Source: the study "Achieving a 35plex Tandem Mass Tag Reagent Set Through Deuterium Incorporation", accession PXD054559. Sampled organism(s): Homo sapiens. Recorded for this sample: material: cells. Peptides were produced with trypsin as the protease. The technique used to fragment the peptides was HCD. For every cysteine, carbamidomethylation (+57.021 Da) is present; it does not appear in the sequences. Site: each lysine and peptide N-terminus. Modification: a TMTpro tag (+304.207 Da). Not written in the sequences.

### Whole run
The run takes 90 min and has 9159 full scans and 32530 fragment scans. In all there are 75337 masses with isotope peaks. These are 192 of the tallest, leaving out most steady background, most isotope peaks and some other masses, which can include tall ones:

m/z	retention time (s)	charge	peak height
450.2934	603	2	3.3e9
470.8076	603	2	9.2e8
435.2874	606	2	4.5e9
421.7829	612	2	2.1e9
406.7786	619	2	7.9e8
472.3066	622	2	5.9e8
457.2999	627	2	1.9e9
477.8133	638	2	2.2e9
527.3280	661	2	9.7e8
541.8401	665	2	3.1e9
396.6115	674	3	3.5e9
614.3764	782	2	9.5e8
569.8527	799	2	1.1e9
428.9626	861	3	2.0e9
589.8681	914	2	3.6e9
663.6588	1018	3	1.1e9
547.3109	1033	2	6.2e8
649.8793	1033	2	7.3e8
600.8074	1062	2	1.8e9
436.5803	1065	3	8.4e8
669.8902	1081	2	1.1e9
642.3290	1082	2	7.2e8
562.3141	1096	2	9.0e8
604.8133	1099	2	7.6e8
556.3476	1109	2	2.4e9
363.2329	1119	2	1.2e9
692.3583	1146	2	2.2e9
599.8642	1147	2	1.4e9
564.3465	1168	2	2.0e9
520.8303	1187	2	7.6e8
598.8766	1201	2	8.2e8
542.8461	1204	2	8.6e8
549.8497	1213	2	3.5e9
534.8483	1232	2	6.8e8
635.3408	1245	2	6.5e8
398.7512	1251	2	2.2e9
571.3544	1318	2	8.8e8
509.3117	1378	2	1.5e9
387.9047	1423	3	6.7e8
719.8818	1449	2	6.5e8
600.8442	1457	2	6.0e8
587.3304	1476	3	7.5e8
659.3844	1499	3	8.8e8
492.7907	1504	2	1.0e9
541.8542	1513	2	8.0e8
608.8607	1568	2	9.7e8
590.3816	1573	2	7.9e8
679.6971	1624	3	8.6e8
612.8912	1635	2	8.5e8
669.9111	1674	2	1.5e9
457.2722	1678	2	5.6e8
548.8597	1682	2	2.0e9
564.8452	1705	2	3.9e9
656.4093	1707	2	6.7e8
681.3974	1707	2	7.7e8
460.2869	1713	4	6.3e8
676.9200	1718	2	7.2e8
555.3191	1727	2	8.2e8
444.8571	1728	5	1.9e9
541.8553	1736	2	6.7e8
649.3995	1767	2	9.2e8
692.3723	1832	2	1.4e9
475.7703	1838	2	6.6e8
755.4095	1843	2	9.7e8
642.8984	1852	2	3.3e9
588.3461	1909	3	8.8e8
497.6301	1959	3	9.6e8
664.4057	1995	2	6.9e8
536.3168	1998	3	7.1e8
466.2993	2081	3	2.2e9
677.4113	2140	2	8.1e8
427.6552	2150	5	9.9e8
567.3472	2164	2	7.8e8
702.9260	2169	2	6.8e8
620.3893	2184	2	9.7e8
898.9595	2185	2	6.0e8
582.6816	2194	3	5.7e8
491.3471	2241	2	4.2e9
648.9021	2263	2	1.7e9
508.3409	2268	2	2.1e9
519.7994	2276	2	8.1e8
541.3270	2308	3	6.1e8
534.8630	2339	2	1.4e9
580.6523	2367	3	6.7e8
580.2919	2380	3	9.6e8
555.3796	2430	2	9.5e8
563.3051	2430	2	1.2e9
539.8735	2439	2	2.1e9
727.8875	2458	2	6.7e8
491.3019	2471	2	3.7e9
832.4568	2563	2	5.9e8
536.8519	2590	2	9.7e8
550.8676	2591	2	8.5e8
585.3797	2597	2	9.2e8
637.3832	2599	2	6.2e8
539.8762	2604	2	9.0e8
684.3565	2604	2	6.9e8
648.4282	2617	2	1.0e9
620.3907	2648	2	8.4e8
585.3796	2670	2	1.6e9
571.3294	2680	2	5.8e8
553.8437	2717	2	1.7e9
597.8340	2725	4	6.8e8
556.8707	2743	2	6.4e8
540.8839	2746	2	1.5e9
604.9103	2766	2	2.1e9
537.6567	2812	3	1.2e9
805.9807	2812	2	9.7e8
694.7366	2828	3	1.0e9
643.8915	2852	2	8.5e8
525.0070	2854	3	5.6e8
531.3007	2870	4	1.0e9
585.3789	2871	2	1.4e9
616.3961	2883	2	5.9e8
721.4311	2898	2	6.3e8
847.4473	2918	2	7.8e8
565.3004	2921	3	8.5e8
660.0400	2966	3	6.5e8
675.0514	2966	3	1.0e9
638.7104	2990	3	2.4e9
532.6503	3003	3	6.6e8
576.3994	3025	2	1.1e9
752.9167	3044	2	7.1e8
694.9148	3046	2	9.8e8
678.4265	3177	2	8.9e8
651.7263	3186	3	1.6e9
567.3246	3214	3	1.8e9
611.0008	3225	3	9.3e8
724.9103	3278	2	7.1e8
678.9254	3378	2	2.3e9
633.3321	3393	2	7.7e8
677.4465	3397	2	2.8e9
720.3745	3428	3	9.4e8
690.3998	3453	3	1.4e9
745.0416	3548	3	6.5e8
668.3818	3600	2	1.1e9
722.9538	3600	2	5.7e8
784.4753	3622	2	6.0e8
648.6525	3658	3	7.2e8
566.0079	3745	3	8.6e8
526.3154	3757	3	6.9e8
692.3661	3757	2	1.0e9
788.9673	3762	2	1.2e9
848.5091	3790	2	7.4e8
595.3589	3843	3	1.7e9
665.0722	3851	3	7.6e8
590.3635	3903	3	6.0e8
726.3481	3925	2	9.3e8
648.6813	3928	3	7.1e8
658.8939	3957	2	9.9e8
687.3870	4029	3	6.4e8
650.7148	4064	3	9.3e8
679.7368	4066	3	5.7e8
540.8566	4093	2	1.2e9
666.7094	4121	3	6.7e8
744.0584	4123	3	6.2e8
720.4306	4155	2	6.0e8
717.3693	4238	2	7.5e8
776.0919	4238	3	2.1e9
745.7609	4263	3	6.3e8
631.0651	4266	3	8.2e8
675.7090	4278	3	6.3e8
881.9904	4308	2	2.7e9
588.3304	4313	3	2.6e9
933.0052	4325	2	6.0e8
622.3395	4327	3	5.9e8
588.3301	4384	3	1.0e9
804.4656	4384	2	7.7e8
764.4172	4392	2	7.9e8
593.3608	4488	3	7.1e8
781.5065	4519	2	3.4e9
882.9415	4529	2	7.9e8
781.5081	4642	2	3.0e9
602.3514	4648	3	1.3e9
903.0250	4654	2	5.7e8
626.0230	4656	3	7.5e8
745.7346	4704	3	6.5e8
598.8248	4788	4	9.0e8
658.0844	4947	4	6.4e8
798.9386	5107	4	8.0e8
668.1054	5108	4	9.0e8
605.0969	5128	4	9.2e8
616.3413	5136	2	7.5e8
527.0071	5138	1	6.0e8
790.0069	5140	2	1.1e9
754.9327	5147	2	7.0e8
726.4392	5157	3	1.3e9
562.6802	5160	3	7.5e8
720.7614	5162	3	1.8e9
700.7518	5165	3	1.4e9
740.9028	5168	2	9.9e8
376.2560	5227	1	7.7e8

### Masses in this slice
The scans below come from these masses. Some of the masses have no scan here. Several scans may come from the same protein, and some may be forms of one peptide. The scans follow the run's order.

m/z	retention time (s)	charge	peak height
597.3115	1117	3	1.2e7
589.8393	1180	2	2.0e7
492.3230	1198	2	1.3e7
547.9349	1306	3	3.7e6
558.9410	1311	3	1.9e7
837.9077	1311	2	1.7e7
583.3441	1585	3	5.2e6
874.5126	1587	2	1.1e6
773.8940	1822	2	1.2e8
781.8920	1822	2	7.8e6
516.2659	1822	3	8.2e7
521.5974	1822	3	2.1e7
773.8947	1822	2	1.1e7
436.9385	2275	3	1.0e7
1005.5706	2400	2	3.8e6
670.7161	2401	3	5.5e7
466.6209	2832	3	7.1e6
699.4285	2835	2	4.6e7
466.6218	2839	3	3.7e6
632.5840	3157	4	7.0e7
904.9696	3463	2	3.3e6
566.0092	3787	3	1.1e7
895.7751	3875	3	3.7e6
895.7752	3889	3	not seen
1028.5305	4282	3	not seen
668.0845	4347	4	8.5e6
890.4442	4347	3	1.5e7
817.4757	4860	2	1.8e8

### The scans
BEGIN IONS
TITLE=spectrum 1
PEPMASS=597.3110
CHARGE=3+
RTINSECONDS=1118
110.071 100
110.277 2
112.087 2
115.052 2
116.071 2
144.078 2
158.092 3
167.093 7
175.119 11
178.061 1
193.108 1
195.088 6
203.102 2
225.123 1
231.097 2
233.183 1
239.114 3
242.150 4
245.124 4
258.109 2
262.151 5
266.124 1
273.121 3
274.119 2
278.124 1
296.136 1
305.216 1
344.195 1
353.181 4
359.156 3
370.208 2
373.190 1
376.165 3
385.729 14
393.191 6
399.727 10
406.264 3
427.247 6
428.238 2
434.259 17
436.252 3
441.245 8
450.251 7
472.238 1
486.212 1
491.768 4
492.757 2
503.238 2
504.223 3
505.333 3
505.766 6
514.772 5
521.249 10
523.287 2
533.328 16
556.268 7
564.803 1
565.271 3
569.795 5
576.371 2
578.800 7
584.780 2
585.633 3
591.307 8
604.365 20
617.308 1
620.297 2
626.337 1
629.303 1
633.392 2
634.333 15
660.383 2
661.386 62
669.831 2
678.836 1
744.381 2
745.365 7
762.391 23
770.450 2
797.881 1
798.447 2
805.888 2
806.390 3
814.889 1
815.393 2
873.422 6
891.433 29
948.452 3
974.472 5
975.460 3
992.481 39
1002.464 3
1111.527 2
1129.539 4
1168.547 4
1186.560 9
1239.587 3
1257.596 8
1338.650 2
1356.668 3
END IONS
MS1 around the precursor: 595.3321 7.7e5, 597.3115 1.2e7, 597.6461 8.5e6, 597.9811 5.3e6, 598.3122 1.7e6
Explained peaks:
y1 175.119
y2 262.151
y3 393.191
y4 521.249
y5 634.333
y6 762.391
y7 891.433
y8 992.481
y9 1129.539
y9^2 565.271
y10 1186.560
y11 1257.596
y11^2 629.303
y12 1356.668
y12^2 678.836
b1 434.259
b2 533.328
b3 604.365
b4 661.386
b5 798.447
b5^2 399.727
b6^2 450.251
b7^2 514.772
b8^2 578.800
y1-17 158.092
y2-17 245.124
y3-17 376.165
y4-18 503.238
y4-17 504.223
y5-17 617.308
y6-18 744.381
y6-17 745.365
y6-17^2 373.190
y7-18 873.422
y8-18 974.472
y8-17 975.460
y9-18 1111.527
y9-18^2 556.268
y10-18 1168.547
y10-18^2 584.780
y11-18 1239.587
y11-18^2 620.297
y12-18 1338.650
y12-18^2 669.831
b6-18^2 441.245
b7-18^2 505.766
b8-18^2 569.795
b9-18^2 626.337
a1 406.264
a2 505.333
a3 576.371
a4 633.392
a5 770.450
precursor-18^3 591.307
int GH-28 167.093
int GH 195.088
int TE-28 203.102
int TE 231.097
int HT 239.114
int QL 242.150
int EQ 258.109
int AGH 266.124
int GHT-18 278.124
int GHT 296.136
int TEQ 359.156
int QLQ 370.208
int TEQL 472.238
immonium H 110.071
immonium R-17 112.087
tag ion 305.216
Possible peptides: {"EVAGHTEQLQMSR": 0.99}

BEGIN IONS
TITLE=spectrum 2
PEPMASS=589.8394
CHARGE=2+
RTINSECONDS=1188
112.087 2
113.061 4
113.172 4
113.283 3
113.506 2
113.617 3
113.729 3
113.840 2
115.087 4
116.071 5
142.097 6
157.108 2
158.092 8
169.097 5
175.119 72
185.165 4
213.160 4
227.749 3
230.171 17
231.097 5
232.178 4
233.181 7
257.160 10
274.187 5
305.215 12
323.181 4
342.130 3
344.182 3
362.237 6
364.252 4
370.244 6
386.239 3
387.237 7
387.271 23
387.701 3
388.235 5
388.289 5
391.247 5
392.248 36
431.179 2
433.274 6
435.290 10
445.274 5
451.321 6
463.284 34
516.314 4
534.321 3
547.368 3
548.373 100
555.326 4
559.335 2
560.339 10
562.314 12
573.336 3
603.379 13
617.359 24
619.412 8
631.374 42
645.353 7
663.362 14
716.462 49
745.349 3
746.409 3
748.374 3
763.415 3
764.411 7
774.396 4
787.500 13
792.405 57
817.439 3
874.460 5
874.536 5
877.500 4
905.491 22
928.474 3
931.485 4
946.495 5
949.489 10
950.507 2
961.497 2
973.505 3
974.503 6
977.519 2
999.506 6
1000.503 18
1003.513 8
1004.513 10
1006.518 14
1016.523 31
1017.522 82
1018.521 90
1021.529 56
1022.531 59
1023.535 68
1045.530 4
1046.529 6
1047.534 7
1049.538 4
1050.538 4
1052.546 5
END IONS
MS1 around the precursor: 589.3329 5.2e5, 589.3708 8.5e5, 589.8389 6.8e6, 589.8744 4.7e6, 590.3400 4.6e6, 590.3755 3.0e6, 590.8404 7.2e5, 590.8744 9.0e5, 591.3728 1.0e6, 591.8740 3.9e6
Explained peaks:
y1 175.119
y2 274.187
y3 387.271
y4 516.314
y5 617.359
y6 746.409
y7 817.439
b1 362.237
b2 433.274
b3 562.314
b4 663.362
b5 792.405
b6 905.491
y1-18 157.108
y1-17 158.092
y2-17 257.160
y3-17 370.244
b4-18 645.353
b5-18 774.396
a3 534.321
a5 764.411
int TEL 344.182
int AETE 431.179
immonium R-17 112.087
tag ion 305.215
Possible peptides: {"GAETELVR": 0.99}

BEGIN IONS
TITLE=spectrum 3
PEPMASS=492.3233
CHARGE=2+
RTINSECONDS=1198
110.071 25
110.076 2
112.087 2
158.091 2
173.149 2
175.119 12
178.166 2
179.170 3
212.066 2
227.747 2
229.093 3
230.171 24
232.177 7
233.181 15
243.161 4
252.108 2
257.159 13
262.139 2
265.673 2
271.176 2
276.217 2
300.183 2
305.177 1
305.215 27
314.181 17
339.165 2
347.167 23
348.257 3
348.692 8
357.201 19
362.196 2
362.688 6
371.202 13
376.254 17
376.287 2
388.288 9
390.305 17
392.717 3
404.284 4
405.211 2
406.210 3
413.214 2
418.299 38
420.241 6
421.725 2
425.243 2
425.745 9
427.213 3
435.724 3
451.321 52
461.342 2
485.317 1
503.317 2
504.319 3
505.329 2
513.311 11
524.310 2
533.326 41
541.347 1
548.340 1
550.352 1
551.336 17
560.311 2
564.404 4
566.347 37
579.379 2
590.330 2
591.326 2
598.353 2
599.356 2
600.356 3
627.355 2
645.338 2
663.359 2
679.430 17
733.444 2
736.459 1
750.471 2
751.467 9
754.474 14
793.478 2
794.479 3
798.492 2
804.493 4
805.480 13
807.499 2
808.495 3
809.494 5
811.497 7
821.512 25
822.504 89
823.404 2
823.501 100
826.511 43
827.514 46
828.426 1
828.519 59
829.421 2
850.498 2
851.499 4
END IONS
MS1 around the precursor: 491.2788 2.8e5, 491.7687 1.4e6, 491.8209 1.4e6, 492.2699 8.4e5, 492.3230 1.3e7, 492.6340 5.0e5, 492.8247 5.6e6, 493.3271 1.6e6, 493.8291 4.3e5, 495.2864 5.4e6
Explained peaks: no assignments
Possible peptides: no confident match

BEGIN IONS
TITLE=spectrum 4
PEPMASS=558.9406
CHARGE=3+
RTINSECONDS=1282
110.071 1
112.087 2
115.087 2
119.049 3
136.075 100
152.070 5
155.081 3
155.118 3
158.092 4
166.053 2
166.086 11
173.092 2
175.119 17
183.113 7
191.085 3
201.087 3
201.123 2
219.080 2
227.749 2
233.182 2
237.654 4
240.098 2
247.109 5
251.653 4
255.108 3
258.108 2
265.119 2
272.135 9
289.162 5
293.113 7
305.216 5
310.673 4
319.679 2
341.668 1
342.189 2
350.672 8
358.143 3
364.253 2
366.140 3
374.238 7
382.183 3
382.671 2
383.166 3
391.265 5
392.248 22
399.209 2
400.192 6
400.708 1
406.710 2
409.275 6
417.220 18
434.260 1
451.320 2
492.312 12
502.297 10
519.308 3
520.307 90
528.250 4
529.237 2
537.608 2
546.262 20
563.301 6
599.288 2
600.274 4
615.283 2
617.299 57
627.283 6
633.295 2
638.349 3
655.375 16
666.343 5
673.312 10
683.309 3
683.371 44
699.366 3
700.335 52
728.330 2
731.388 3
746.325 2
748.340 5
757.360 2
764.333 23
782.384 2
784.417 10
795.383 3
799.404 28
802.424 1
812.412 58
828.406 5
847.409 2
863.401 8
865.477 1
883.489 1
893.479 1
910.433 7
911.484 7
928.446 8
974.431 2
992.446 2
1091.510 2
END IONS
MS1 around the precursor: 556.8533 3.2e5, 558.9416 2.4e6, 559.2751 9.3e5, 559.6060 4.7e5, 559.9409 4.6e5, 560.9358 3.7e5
Explained peaks:
y1 175.119
y2 289.162
y3 417.220
y4 546.262
y5 617.299
y6 764.333
y6^2 382.671
y7 863.401
y8 992.446
b1 392.248
b2 520.307
b3 683.371
b4 812.412
b5 911.484
y1-17 158.092
y2-17 272.135
y3-18 399.209
y3-17 400.192
y4-18 528.250
y4-17 529.237
y4-17^2 265.119
y5-18 599.288
y5-17 600.274
y6-64 700.335
y6-18 746.325
y6-64^2 350.672
y7-64 799.404
y8-64 928.446
y8-18 974.431
y9-64 1091.510
b2-18 502.297
b3-17 666.343
b4-17 795.383
b5-18 893.479
a1 364.253
a2 492.312
a3 655.375
a4 784.417
a5 883.489
precursor-64^3 537.608
int AE-28 173.092
int M[+15.9949]A-28 191.085
int AE 201.087
int M[+15.9949]A 219.080
int EQ-18 240.098
int VM[+15.9949] 247.109
int EQ 258.108
int YE 293.113
immonium R-17 112.087
immonium Y 136.075
tag ion 305.216
Possible peptides: {"SQYEVM[+15.9949]AEQNR": 0.99}

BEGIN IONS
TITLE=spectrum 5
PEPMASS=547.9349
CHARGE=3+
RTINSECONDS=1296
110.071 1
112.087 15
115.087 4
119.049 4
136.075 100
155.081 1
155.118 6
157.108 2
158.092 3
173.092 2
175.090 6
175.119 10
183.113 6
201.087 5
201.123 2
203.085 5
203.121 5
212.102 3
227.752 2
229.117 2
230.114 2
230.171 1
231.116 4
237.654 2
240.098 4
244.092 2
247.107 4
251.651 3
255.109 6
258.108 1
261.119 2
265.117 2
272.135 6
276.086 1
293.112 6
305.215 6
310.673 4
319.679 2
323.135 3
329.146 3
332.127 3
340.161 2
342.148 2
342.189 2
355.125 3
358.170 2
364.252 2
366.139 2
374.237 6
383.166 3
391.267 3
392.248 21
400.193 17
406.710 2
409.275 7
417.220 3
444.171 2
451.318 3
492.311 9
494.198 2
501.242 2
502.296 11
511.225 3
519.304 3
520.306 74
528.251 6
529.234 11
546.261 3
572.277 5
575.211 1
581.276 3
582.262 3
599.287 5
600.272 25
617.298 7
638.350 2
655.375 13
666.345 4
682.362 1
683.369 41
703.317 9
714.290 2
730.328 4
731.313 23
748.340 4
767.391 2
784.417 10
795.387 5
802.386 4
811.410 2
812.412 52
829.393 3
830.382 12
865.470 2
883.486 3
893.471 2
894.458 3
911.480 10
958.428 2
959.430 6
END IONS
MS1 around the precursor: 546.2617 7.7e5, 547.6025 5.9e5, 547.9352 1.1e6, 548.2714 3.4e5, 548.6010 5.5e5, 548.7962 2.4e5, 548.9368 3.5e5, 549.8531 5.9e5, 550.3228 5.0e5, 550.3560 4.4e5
Explained peaks: no assignments
Possible peptides: unidentified

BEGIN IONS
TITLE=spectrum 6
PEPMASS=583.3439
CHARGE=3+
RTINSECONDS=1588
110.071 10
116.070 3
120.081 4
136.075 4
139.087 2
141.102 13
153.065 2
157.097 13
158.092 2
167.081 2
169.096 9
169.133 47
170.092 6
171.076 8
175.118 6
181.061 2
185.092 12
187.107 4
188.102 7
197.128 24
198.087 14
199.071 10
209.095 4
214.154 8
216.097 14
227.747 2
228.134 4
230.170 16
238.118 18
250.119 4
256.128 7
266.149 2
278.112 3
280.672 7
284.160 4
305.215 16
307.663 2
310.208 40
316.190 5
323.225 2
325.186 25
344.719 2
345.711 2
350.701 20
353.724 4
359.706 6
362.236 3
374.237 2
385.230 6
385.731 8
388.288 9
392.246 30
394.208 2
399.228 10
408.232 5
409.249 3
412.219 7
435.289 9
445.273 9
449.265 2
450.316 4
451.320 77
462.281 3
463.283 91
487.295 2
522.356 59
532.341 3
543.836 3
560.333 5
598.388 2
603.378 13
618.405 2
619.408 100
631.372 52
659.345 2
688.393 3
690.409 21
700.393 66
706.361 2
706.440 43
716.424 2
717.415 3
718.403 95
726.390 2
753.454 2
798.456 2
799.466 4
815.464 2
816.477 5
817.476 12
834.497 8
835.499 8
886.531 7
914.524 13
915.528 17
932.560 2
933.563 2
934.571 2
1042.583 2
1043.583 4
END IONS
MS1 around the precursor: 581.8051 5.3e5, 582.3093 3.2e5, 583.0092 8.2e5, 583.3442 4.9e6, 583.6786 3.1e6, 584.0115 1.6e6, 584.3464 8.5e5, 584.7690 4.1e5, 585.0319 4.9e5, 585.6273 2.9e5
Explained peaks:
y1 451.320
y2 522.356
y3 619.408
y3^2 310.208
y4 706.440
y4^2 353.724
y5 834.497
y6 933.563
b1 392.246
b2 463.283
b3 560.333
b4 631.372
b5 718.403
b6 815.464
b7 914.524
b8 1042.583
y4-18^2 344.719
y5-17 817.476
b2-18 445.273
b5-18 700.393
a2 435.289
a3 532.341
a4 603.378
a5 690.409
a7 886.531
int AP-28 141.102
int SP-28 157.097
int SP-18 167.081
int AP 169.096
int PV-28 169.133
int SP 185.092
int QS-28 188.102
int PV 197.128
int QS-18 198.087
int QS 216.097
int VQ 228.134
int PAS-18 238.118
int PAS 256.128
int SPV-18 266.149
int SPV 284.160
int PVQ 325.186
int SPVQ 412.219
tag ion 305.215
y5 M+1 835.499
y6 M+1 934.571
Possible peptides: {"SAPASPVQSPAK": 0.99}

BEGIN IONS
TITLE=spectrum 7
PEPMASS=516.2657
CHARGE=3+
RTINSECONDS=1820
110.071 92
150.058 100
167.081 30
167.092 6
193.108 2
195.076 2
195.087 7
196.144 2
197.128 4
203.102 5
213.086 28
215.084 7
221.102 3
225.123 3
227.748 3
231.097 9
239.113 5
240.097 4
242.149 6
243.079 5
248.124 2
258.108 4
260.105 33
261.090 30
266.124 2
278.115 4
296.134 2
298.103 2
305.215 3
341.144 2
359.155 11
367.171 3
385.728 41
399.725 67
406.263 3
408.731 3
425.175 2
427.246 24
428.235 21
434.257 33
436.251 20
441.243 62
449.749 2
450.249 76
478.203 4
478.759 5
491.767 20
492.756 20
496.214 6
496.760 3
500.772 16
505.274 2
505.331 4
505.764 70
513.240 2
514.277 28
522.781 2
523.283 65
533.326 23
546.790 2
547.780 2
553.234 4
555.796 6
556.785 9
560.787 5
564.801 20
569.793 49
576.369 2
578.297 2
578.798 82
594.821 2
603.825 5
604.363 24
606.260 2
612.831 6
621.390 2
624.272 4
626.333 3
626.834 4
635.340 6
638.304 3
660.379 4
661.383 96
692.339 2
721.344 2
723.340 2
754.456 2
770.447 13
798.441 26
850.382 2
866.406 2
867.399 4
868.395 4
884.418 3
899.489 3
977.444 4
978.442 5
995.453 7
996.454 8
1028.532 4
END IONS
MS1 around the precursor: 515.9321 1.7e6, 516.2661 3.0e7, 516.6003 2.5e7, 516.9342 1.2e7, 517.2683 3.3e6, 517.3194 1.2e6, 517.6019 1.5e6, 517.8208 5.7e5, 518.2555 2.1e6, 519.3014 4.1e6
Compared with scan 1, the neutral mass is about 243.14 Da lighter. The peaks in common include scan 1's b1, b2, b3, b4, b5, b5^2, b6^2 and b8^2. Moved by the same mass: that scan's y3 to 150.058 (y1 here), y4 to 278.115 (y2 here).
Explained peaks:
y1 150.058
y2 278.115
b1 434.257
b2 533.326
b3 604.363
b4 661.383
b5 798.441
b5^2 399.725
b6 899.489
b6^2 450.249
b7 1028.532
b8^2 578.798
b9^2 635.340
y2-18 260.105
y2-17 261.090
y7-18 868.395
y9-18 996.454
b6-18^2 441.243
b7-18^2 505.764
b8-18^2 569.793
b9-18^2 626.333
b9-17^2 626.834
a1 406.263
a2 505.331
a3 576.369
a5 770.447
int GH-28 167.092
int GH 195.087
int TE-28 203.102
int TE-18 213.086
int HT-18 221.102
int TE 231.097
int HT 239.113
int EQ-18 240.097
int QL 242.149
int EQ 258.108
int AGH 266.124
int GHT 296.134
int TEQ-18 341.144
int TEQ 359.155
int AGHT 367.171
int GHTE 425.175
int HTEQ 496.214
immonium H 110.071
tag ion 305.215
Possible peptides: {"EVAGHTEQLQM": 0.99}

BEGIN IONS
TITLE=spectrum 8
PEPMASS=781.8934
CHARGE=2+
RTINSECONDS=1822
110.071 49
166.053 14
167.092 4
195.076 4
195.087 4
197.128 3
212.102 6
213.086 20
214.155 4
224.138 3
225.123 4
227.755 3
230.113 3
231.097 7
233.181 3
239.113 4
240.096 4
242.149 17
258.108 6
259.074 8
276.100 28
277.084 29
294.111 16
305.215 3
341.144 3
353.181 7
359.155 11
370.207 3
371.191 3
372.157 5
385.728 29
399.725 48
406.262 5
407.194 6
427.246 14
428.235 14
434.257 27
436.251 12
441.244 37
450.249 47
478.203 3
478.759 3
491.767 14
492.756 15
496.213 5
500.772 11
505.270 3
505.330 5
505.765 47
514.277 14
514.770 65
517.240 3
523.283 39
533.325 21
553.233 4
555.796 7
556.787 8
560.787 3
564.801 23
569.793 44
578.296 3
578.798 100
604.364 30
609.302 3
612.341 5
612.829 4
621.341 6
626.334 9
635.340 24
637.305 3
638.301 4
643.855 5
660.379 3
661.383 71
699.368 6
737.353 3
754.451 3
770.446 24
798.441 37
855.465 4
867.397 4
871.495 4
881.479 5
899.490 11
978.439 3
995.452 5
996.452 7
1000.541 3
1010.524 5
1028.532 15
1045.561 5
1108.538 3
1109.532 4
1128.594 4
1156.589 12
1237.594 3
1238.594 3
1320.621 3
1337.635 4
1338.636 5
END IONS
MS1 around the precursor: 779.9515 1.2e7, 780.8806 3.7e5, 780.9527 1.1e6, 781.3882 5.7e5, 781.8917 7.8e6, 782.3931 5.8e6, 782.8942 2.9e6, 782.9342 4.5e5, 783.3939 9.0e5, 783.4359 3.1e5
Compared with scan 7, the neutral mass is about 16.00 Da heavier. Recurring here: that scan's b4, b5, b5^2, b6, b6^2, b7, b8^2 and b9^2. Moved by the same mass: scan 7's y1 to 166.053, y2 to 294.111.
Explained peaks:
y1 166.053
y2 294.111
y3 407.194
b1 434.257
b2 533.325
b3 604.364
b4 661.383
b5 798.441
b5^2 399.725
b6 899.490
b6^2 450.249
b7 1028.532
b7^2 514.770
b8 1156.589
b8^2 578.798
b9^2 635.340
b10^2 699.368
y2-64 230.113
y2-18 276.100
y2-17 277.084
y4-18 517.240
b6-18 881.479
b6-18^2 441.244
b7-18 1010.524
b7-18^2 505.765
b8-18^2 569.793
b9-18^2 626.334
a1 406.262
a2 505.330
a5 770.446
a6 871.495
a7 1000.541
a8 1128.594
int GH-28 167.092
int GH 195.087
int TE-18 213.086
int QL-28 214.155
int TE 231.097
int HT 239.113
int EQ-18 240.096
int QL 242.149
int EQ 258.108
int TEQ-18 341.144
int EQL-18 353.181
int TEQ 359.155
int QLQ 370.207
int EQL 371.191
int HTEQ 496.213
immonium H 110.071
tag ion 305.215
Possible peptides: {"EVAGHTEQLQM[+15.9949]": 0.99}

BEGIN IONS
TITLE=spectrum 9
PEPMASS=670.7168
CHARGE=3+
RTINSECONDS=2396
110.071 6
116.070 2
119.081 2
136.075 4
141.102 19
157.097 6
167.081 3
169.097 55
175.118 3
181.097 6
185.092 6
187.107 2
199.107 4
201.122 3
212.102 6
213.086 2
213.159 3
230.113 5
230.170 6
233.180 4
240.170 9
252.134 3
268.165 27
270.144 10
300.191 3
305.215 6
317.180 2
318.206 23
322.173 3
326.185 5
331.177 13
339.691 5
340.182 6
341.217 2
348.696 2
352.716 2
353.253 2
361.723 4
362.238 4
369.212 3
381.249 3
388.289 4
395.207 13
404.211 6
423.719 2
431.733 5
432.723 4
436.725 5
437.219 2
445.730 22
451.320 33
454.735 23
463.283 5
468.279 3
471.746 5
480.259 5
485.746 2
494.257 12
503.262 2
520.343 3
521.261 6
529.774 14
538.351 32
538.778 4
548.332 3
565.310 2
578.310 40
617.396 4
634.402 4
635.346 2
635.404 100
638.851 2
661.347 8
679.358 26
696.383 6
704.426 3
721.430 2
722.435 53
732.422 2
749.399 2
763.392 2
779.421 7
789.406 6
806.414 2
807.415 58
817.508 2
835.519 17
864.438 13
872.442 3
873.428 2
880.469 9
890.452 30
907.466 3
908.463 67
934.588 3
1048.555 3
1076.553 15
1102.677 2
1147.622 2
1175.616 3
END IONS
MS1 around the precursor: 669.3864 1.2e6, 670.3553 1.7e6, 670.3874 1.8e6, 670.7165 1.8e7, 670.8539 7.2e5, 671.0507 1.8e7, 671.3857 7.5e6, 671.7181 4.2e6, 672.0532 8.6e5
Explained peaks:
y1 451.320
y2 538.351
y3 635.404
y3^2 318.206
y4 722.435
y4^2 361.723
y5 835.519
y6 934.588
y8 1102.677
b1 362.238
b2 463.283
b3 578.310
b4 679.358
b5 807.415
b6 908.463
b8 1076.553
b9 1175.616
y2-18 520.343
y3-18 617.396
y4-18 704.426
y4-18^2 352.716
y5-18 817.508
b4-18 661.347
b5-18 789.406
b6-18 890.452
a5 779.421
a6 880.469
a8 1048.555
a9 1147.622
int PA-28 141.102
int SP-28 157.097
int SP-18 167.081
int PA 169.097
int TP-18 181.097
int SP 185.092
int TP 199.107
int LS 201.122
int TQ-18 212.102
int VL 213.159
int TQ 230.113
int TPA-18 252.134
int PAV 268.165
int TPA 270.144
int VLS 300.191
int TPAV 369.212
int PAVL 381.249
int PAVLS 468.279
tag ion 305.215
Possible peptides: {"GTDTQTPAVLSPSK": 0.99}

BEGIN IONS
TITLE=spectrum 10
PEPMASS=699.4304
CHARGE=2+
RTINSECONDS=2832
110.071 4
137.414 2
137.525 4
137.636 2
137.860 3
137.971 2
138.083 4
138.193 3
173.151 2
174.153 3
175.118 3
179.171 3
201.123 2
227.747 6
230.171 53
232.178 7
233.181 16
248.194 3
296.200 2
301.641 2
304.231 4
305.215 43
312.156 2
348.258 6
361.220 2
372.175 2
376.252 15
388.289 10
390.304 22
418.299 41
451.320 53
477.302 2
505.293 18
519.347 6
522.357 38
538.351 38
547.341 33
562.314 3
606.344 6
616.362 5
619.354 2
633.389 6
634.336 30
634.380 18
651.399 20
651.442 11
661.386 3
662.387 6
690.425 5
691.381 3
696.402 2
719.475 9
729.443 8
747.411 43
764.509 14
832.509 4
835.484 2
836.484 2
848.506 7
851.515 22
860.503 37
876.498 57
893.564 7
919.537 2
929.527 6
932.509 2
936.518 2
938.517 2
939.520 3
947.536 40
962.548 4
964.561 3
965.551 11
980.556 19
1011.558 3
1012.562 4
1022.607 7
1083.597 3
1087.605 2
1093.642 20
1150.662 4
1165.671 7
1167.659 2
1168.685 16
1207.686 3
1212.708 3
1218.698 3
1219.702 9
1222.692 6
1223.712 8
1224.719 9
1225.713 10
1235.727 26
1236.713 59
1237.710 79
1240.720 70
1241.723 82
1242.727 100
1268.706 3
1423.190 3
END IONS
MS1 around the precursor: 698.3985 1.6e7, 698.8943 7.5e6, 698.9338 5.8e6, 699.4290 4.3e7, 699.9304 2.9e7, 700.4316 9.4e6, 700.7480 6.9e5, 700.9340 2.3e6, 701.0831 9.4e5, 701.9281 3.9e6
Explained peaks:
y1 451.320
y2 522.357
y3 651.399
y5 851.515
y6 980.556
b1 418.299
b2 547.341
b5 876.498
b6 947.536
y3-18 633.389
y6-18 962.548
b3-18 616.362
b4-18 729.443
b6-18 929.527
a1 390.304
a2 519.347
a5 848.506
a6 919.537
precursor-18^2 690.425
tag ion 305.215
Possible peptides: {"LESLEAK": 0.90}

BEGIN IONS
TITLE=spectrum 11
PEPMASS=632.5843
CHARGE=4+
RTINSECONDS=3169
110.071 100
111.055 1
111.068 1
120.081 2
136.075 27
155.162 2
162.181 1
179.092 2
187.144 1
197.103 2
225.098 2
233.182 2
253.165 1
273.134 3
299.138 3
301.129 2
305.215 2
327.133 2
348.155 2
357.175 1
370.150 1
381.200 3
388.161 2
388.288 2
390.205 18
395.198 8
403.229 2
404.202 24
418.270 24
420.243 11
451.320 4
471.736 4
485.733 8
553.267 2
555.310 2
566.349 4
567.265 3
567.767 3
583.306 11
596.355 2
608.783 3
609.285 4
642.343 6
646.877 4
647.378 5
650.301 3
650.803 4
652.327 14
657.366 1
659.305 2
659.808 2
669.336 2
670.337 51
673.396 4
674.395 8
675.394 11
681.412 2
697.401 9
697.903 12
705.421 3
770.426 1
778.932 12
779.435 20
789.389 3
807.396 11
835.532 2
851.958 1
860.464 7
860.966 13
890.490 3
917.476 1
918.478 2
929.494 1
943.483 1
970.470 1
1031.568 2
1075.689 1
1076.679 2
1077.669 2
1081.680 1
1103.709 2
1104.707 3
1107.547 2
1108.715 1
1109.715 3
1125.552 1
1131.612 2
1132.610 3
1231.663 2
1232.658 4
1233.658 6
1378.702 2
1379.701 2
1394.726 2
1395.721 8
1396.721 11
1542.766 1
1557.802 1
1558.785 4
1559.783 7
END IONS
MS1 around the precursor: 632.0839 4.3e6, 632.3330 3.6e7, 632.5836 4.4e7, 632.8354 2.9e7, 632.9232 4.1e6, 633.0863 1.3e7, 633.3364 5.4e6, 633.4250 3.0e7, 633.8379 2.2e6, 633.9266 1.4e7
Explained peaks:
y1 451.320
y2 566.349
y4 835.532
y4^2 418.270
y7^2 596.355
y8^2 646.877
y9^2 697.401
y10^2 778.932
y11^2 860.464
b1 420.243
b2 583.306
b3 670.337
b4 807.396
b4^2 404.202
b5^2 485.733
b6^2 567.265
y3-17 705.421
y10-17^2 770.426
y11-17^2 851.958
b3-18 652.327
b4-18 789.389
b4-18^2 395.198
b7-18^2 608.783
b8-18^2 659.305
a2 555.310
a3 642.343
int SH-28 197.103
int SH 225.098
int HY-28 273.134
int YY-28 299.138
int HY 301.129
int YY 327.133
int IQD 357.175
int YSH-18 370.150
int YSH 388.161
immonium H 110.071
immonium Y 136.075
tag ion 305.215
b6^2 M+1 567.767
b7-18^2 M+1 609.285
y8^2 M+1 647.378
b8-18^2 M+1 659.808
y9^2 M+1 697.903
y10^2 M+1 779.435
y11^2 M+1 860.966
Possible peptides: {"DYSHYYTTIQDLRDK at M+1": 0.99}

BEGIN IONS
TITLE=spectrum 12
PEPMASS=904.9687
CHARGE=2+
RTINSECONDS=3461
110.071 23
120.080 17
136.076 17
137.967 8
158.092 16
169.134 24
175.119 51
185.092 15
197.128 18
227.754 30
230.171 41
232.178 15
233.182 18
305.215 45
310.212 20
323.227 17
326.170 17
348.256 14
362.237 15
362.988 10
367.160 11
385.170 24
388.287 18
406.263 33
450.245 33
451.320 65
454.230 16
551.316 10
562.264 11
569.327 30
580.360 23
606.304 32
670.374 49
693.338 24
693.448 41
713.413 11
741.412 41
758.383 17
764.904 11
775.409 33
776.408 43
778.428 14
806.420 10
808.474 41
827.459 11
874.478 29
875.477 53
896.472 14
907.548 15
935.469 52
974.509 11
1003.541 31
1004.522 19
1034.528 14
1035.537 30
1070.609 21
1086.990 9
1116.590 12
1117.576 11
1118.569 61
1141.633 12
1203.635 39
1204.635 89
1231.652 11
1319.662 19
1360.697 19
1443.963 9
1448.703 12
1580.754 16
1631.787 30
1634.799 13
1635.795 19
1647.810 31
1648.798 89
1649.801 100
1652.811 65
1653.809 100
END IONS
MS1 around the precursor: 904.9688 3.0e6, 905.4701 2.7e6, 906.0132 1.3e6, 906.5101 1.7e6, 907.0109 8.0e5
Explained peaks:
y1 175.119
y3 450.245
y6 775.409
y7 874.478
y10 1203.635
b1 362.237
b3 606.304
b4 693.338
b5 806.420
b6 935.469
b7 1034.528
y1-17 158.092
y4-17 562.264
y6-17 758.383
a5 778.428
int EVP 326.170
int PVEQ 454.230
immonium F 120.080
tag ion 305.215
Possible peptides: {"GEDSLEVPVEQFR": 0.99}

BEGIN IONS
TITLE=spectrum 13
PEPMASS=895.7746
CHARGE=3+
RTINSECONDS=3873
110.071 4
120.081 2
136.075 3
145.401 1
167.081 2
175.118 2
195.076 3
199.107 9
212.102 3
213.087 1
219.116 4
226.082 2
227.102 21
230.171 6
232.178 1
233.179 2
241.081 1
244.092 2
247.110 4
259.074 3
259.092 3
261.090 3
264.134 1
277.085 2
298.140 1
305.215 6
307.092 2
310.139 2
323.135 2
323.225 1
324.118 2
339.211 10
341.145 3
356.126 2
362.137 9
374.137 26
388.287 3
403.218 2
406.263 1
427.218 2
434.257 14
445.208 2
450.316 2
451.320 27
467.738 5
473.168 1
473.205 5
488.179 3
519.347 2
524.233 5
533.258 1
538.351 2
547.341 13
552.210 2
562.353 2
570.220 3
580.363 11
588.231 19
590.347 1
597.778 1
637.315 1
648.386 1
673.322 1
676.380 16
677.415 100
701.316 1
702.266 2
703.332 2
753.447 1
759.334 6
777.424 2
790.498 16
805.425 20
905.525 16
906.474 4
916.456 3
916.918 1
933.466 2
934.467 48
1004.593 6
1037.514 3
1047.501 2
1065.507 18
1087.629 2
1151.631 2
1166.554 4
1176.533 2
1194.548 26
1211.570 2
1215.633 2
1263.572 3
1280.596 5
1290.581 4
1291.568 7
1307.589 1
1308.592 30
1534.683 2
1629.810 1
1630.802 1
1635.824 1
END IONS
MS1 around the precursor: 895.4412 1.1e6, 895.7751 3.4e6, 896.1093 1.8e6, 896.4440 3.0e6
Explained peaks:
y1 451.320
y2 580.363
y3 677.415
y3^2 339.211
y4 790.498
y5 905.525
y6 1004.593
y7 1151.631
b1 434.257
b2 547.341
b3 676.380
b4 805.425
b5 934.467
b6 1065.507
b7 1194.548
b8 1308.592
b10 1534.683
y2-18 562.353
y7-64 1087.629
b5-18 916.456
b6-18 1047.501
b7-18 1176.533
b8-18 1290.581
b8-17 1291.568
a1 406.263
a2 519.347
a3 648.386
a5 906.474
a6 1037.514
a7 1166.554
a8 1280.596
int PE-28 199.107
int NP 212.102
int M[+15.9949]V-28 219.116
int EN-18 226.082
int PE 227.102
int EE-18 241.081
int EN 244.092
int M[+15.9949]V 247.110
int EM[+15.9949]-18 259.074
int EE 259.092
int EM 261.090
int EM[+15.9949] 277.085
int ENP-18 323.135
int ENP 341.145
int PEM[+15.9949]-18 356.126
int M[+15.9949]VD 362.137
int PEM[+15.9949] 374.137
int PEM[+15.9949]V 473.205
int NPEM[+15.9949] 488.179
int PEM[+15.9949]VD 588.231
int PEM[+15.9949]VDL 701.316
tag ion 305.215
Possible peptides: {"EIEEEMENPEM[+15.9949]VDLPEK": 0.99}

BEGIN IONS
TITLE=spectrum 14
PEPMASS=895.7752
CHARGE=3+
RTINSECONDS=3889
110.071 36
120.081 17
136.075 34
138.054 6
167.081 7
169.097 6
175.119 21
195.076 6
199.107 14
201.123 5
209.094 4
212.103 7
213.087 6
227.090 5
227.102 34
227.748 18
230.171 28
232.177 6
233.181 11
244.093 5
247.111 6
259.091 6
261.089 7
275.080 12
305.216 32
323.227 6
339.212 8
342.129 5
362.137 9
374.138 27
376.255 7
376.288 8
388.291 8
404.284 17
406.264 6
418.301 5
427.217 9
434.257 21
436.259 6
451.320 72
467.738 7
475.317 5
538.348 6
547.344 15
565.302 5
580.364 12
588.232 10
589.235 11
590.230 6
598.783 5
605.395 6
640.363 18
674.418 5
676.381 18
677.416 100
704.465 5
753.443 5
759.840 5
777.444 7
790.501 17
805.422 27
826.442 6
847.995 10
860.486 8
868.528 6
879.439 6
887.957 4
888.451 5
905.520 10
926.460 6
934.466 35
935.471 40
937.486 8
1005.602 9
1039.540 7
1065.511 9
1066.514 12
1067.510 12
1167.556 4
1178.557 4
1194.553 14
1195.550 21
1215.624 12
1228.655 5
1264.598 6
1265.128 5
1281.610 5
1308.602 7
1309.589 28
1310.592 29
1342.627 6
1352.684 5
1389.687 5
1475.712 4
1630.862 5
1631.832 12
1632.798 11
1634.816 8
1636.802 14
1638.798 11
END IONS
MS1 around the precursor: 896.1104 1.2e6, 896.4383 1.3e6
Same precursor as scan 13 and at about the same time. The peaks in common include scan 13's b7, b8, y1, y2, y3, y3^2, y4 and y5.
Explained peaks:
y1 451.320
y2 580.364
y3 677.416
y3^2 339.212
y4 790.501
y5 905.520
b1 434.257
b2 547.344
b3 676.381
b4 805.422
b5 934.466
b6 1065.511
b7 1194.553
b8 1308.602
a1 406.264
int M[+15.9949]VD 362.137
int PEM[+15.9949] 374.138
int PEM[+15.9949]VD 588.232
tag ion 305.216
b5 M+1 935.471
Possible peptides: {"EIEEEMENPEM[+15.9949]VDLPEK": 0.99}

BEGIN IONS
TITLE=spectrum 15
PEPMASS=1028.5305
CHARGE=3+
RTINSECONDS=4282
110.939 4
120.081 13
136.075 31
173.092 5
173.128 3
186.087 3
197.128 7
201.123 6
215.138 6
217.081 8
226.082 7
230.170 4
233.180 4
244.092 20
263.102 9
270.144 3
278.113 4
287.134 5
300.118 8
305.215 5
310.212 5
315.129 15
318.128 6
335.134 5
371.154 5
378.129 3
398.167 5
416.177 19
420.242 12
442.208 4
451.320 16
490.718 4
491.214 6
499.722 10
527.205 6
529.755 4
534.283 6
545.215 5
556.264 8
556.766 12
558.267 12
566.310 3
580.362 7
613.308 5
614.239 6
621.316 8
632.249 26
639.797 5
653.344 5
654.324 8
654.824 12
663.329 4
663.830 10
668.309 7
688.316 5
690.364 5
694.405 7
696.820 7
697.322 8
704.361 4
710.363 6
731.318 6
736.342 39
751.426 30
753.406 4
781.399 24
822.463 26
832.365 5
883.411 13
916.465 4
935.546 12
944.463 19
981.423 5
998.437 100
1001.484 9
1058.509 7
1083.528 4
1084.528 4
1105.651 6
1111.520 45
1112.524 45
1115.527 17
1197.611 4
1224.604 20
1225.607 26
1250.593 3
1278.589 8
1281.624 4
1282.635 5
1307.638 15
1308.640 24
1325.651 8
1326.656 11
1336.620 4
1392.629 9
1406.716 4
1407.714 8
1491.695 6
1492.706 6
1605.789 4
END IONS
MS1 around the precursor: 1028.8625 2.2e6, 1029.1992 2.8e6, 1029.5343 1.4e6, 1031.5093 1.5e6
Explained peaks:
y1 451.320
y2 580.362
y3 694.405
y4 751.426
y5 822.463
y6 935.546
y8 1105.651
b3 566.310
b4 653.344
b5 710.363
b6 781.399
b7 944.463
b8 1001.484
b9 1058.509
b10 1115.527
b11 1278.589
b13 1392.629
b14 1491.695
a6 753.406
a7 916.465
a11 1250.593
int YGG 278.113
int YGGG 335.134
immonium Y 136.075
tag ion 305.215
b14 M+1 1492.706
Possible peptides: {"SSSSGAYGGGYGGVLTASDGLLAGNEK": 0.99}

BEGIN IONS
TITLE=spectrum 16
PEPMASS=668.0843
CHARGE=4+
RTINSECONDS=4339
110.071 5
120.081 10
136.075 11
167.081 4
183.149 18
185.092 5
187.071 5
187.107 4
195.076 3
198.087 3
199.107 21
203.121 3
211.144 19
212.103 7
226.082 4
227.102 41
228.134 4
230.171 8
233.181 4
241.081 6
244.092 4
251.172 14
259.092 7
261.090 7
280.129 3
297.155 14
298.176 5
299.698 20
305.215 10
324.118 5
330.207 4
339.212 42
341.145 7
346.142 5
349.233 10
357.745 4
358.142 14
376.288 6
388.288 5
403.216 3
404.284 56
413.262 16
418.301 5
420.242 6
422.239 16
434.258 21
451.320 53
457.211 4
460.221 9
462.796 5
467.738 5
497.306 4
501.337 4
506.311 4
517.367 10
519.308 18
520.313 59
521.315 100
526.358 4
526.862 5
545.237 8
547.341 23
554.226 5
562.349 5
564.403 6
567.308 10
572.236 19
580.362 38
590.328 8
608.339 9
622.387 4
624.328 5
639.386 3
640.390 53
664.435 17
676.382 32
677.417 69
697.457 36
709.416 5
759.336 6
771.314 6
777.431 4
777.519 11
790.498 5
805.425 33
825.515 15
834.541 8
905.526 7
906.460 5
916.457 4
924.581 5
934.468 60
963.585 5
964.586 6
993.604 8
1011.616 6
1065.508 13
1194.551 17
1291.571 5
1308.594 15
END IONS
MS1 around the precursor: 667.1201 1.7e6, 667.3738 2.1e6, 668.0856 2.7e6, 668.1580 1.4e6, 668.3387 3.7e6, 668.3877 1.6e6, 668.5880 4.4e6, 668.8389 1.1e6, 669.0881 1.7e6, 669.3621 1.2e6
Relative to scan 13, this peptide measures about 15.99 Da lighter. The peaks in common include that scan's b7, b8, y1, y2, y3, y3^2, y4 and y5.
Explained peaks:
y1 451.320
y2 580.362
y3 677.417
y3^2 339.212
y4 790.498
y5 905.526
b1 434.258
b2 547.341
b3 676.382
b4 805.425
b5 934.468
b6 1065.508
b7 1194.551
b8 1308.594
y2-18 562.349
y3-18^2 330.207
y8-17^2 624.328
b5-18 916.457
b8-17 1291.571
a4 777.431
int ENP 341.145
int MVD 346.142
int PEM 358.142
int PEMV 457.211
int PEMVD 572.236
tag ion 305.215
Possible peptides: {"EIEEEMENPEMVDLPEK": 0.99}

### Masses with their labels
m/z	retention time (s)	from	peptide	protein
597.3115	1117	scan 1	EVAGHTEQLQMSR	KRT19 (or a close relative)
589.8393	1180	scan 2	GAETELVR	NOP2
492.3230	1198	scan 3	no label	-
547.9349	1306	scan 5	no label	-
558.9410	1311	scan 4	SQYEVM[+15.9949]AEQNR	KRT19 (or a close relative)
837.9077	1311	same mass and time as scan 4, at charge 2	SQYEVM[+15.9949]AEQNR	KRT19 (or a close relative)
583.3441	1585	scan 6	SAPASPVQSPAK	ADD2
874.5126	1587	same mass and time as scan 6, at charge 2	SAPASPVQSPAK	ADD2
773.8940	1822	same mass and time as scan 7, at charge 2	EVAGHTEQLQM	KRT19 (or a close relative)
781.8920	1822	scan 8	EVAGHTEQLQM[+15.9949]	KRT19 (or a close relative)
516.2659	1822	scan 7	EVAGHTEQLQM	KRT19 (or a close relative)
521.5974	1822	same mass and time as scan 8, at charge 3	EVAGHTEQLQM[+15.9949]	KRT19 (or a close relative)
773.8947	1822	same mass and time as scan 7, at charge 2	EVAGHTEQLQM	KRT19 (or a close relative)
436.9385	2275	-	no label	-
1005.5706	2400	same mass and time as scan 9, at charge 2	GTDTQTPAVLSPSK	NOP2
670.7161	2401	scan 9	GTDTQTPAVLSPSK	NOP2
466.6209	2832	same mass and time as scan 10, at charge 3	LESLEAK	-
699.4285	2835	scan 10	LESLEAK	-
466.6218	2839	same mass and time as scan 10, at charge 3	LESLEAK	-
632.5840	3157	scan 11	DYSHYYTTIQDLRDK at M+1	KRT19 (or a close relative)
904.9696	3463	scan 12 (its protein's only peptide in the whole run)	GEDSLEVPVEQFR	MTMR3 (rests on one peptide)
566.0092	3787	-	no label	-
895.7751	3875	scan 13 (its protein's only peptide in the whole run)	EIEEEMENPEM[+15.9949]VDLPEK	MTA1 (rests on one peptide)
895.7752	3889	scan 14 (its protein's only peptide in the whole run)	EIEEEMENPEM[+15.9949]VDLPEK	MTA1 (rests on one peptide)
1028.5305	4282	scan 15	SSSSGAYGGGYGGVLTASDGLLAGNEK	KRT19 (or a close relative)
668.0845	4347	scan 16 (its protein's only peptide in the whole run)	EIEEEMENPEMVDLPEK	MTA1 (rests on one peptide)
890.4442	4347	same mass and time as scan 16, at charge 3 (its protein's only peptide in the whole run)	EIEEEMENPEMVDLPEK	MTA1 (rests on one peptide)
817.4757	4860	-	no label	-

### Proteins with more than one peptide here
- Scans 1, 4, 7, 8, 11 and 15: 5 peptides of Keratin, type I cytoskeletal 19 (KRT19, P08727). These scans cover residues 55-81, 126-140, 254-264 and 281-293 of its 400 residues.
- Scans 2 and 9: 2 peptides of 28S rRNA (cytosine(4447)-C(5))-methyltransferase (NOP2, P46087). These scans cover residues 23-30 and 722-735 of its 812 residues.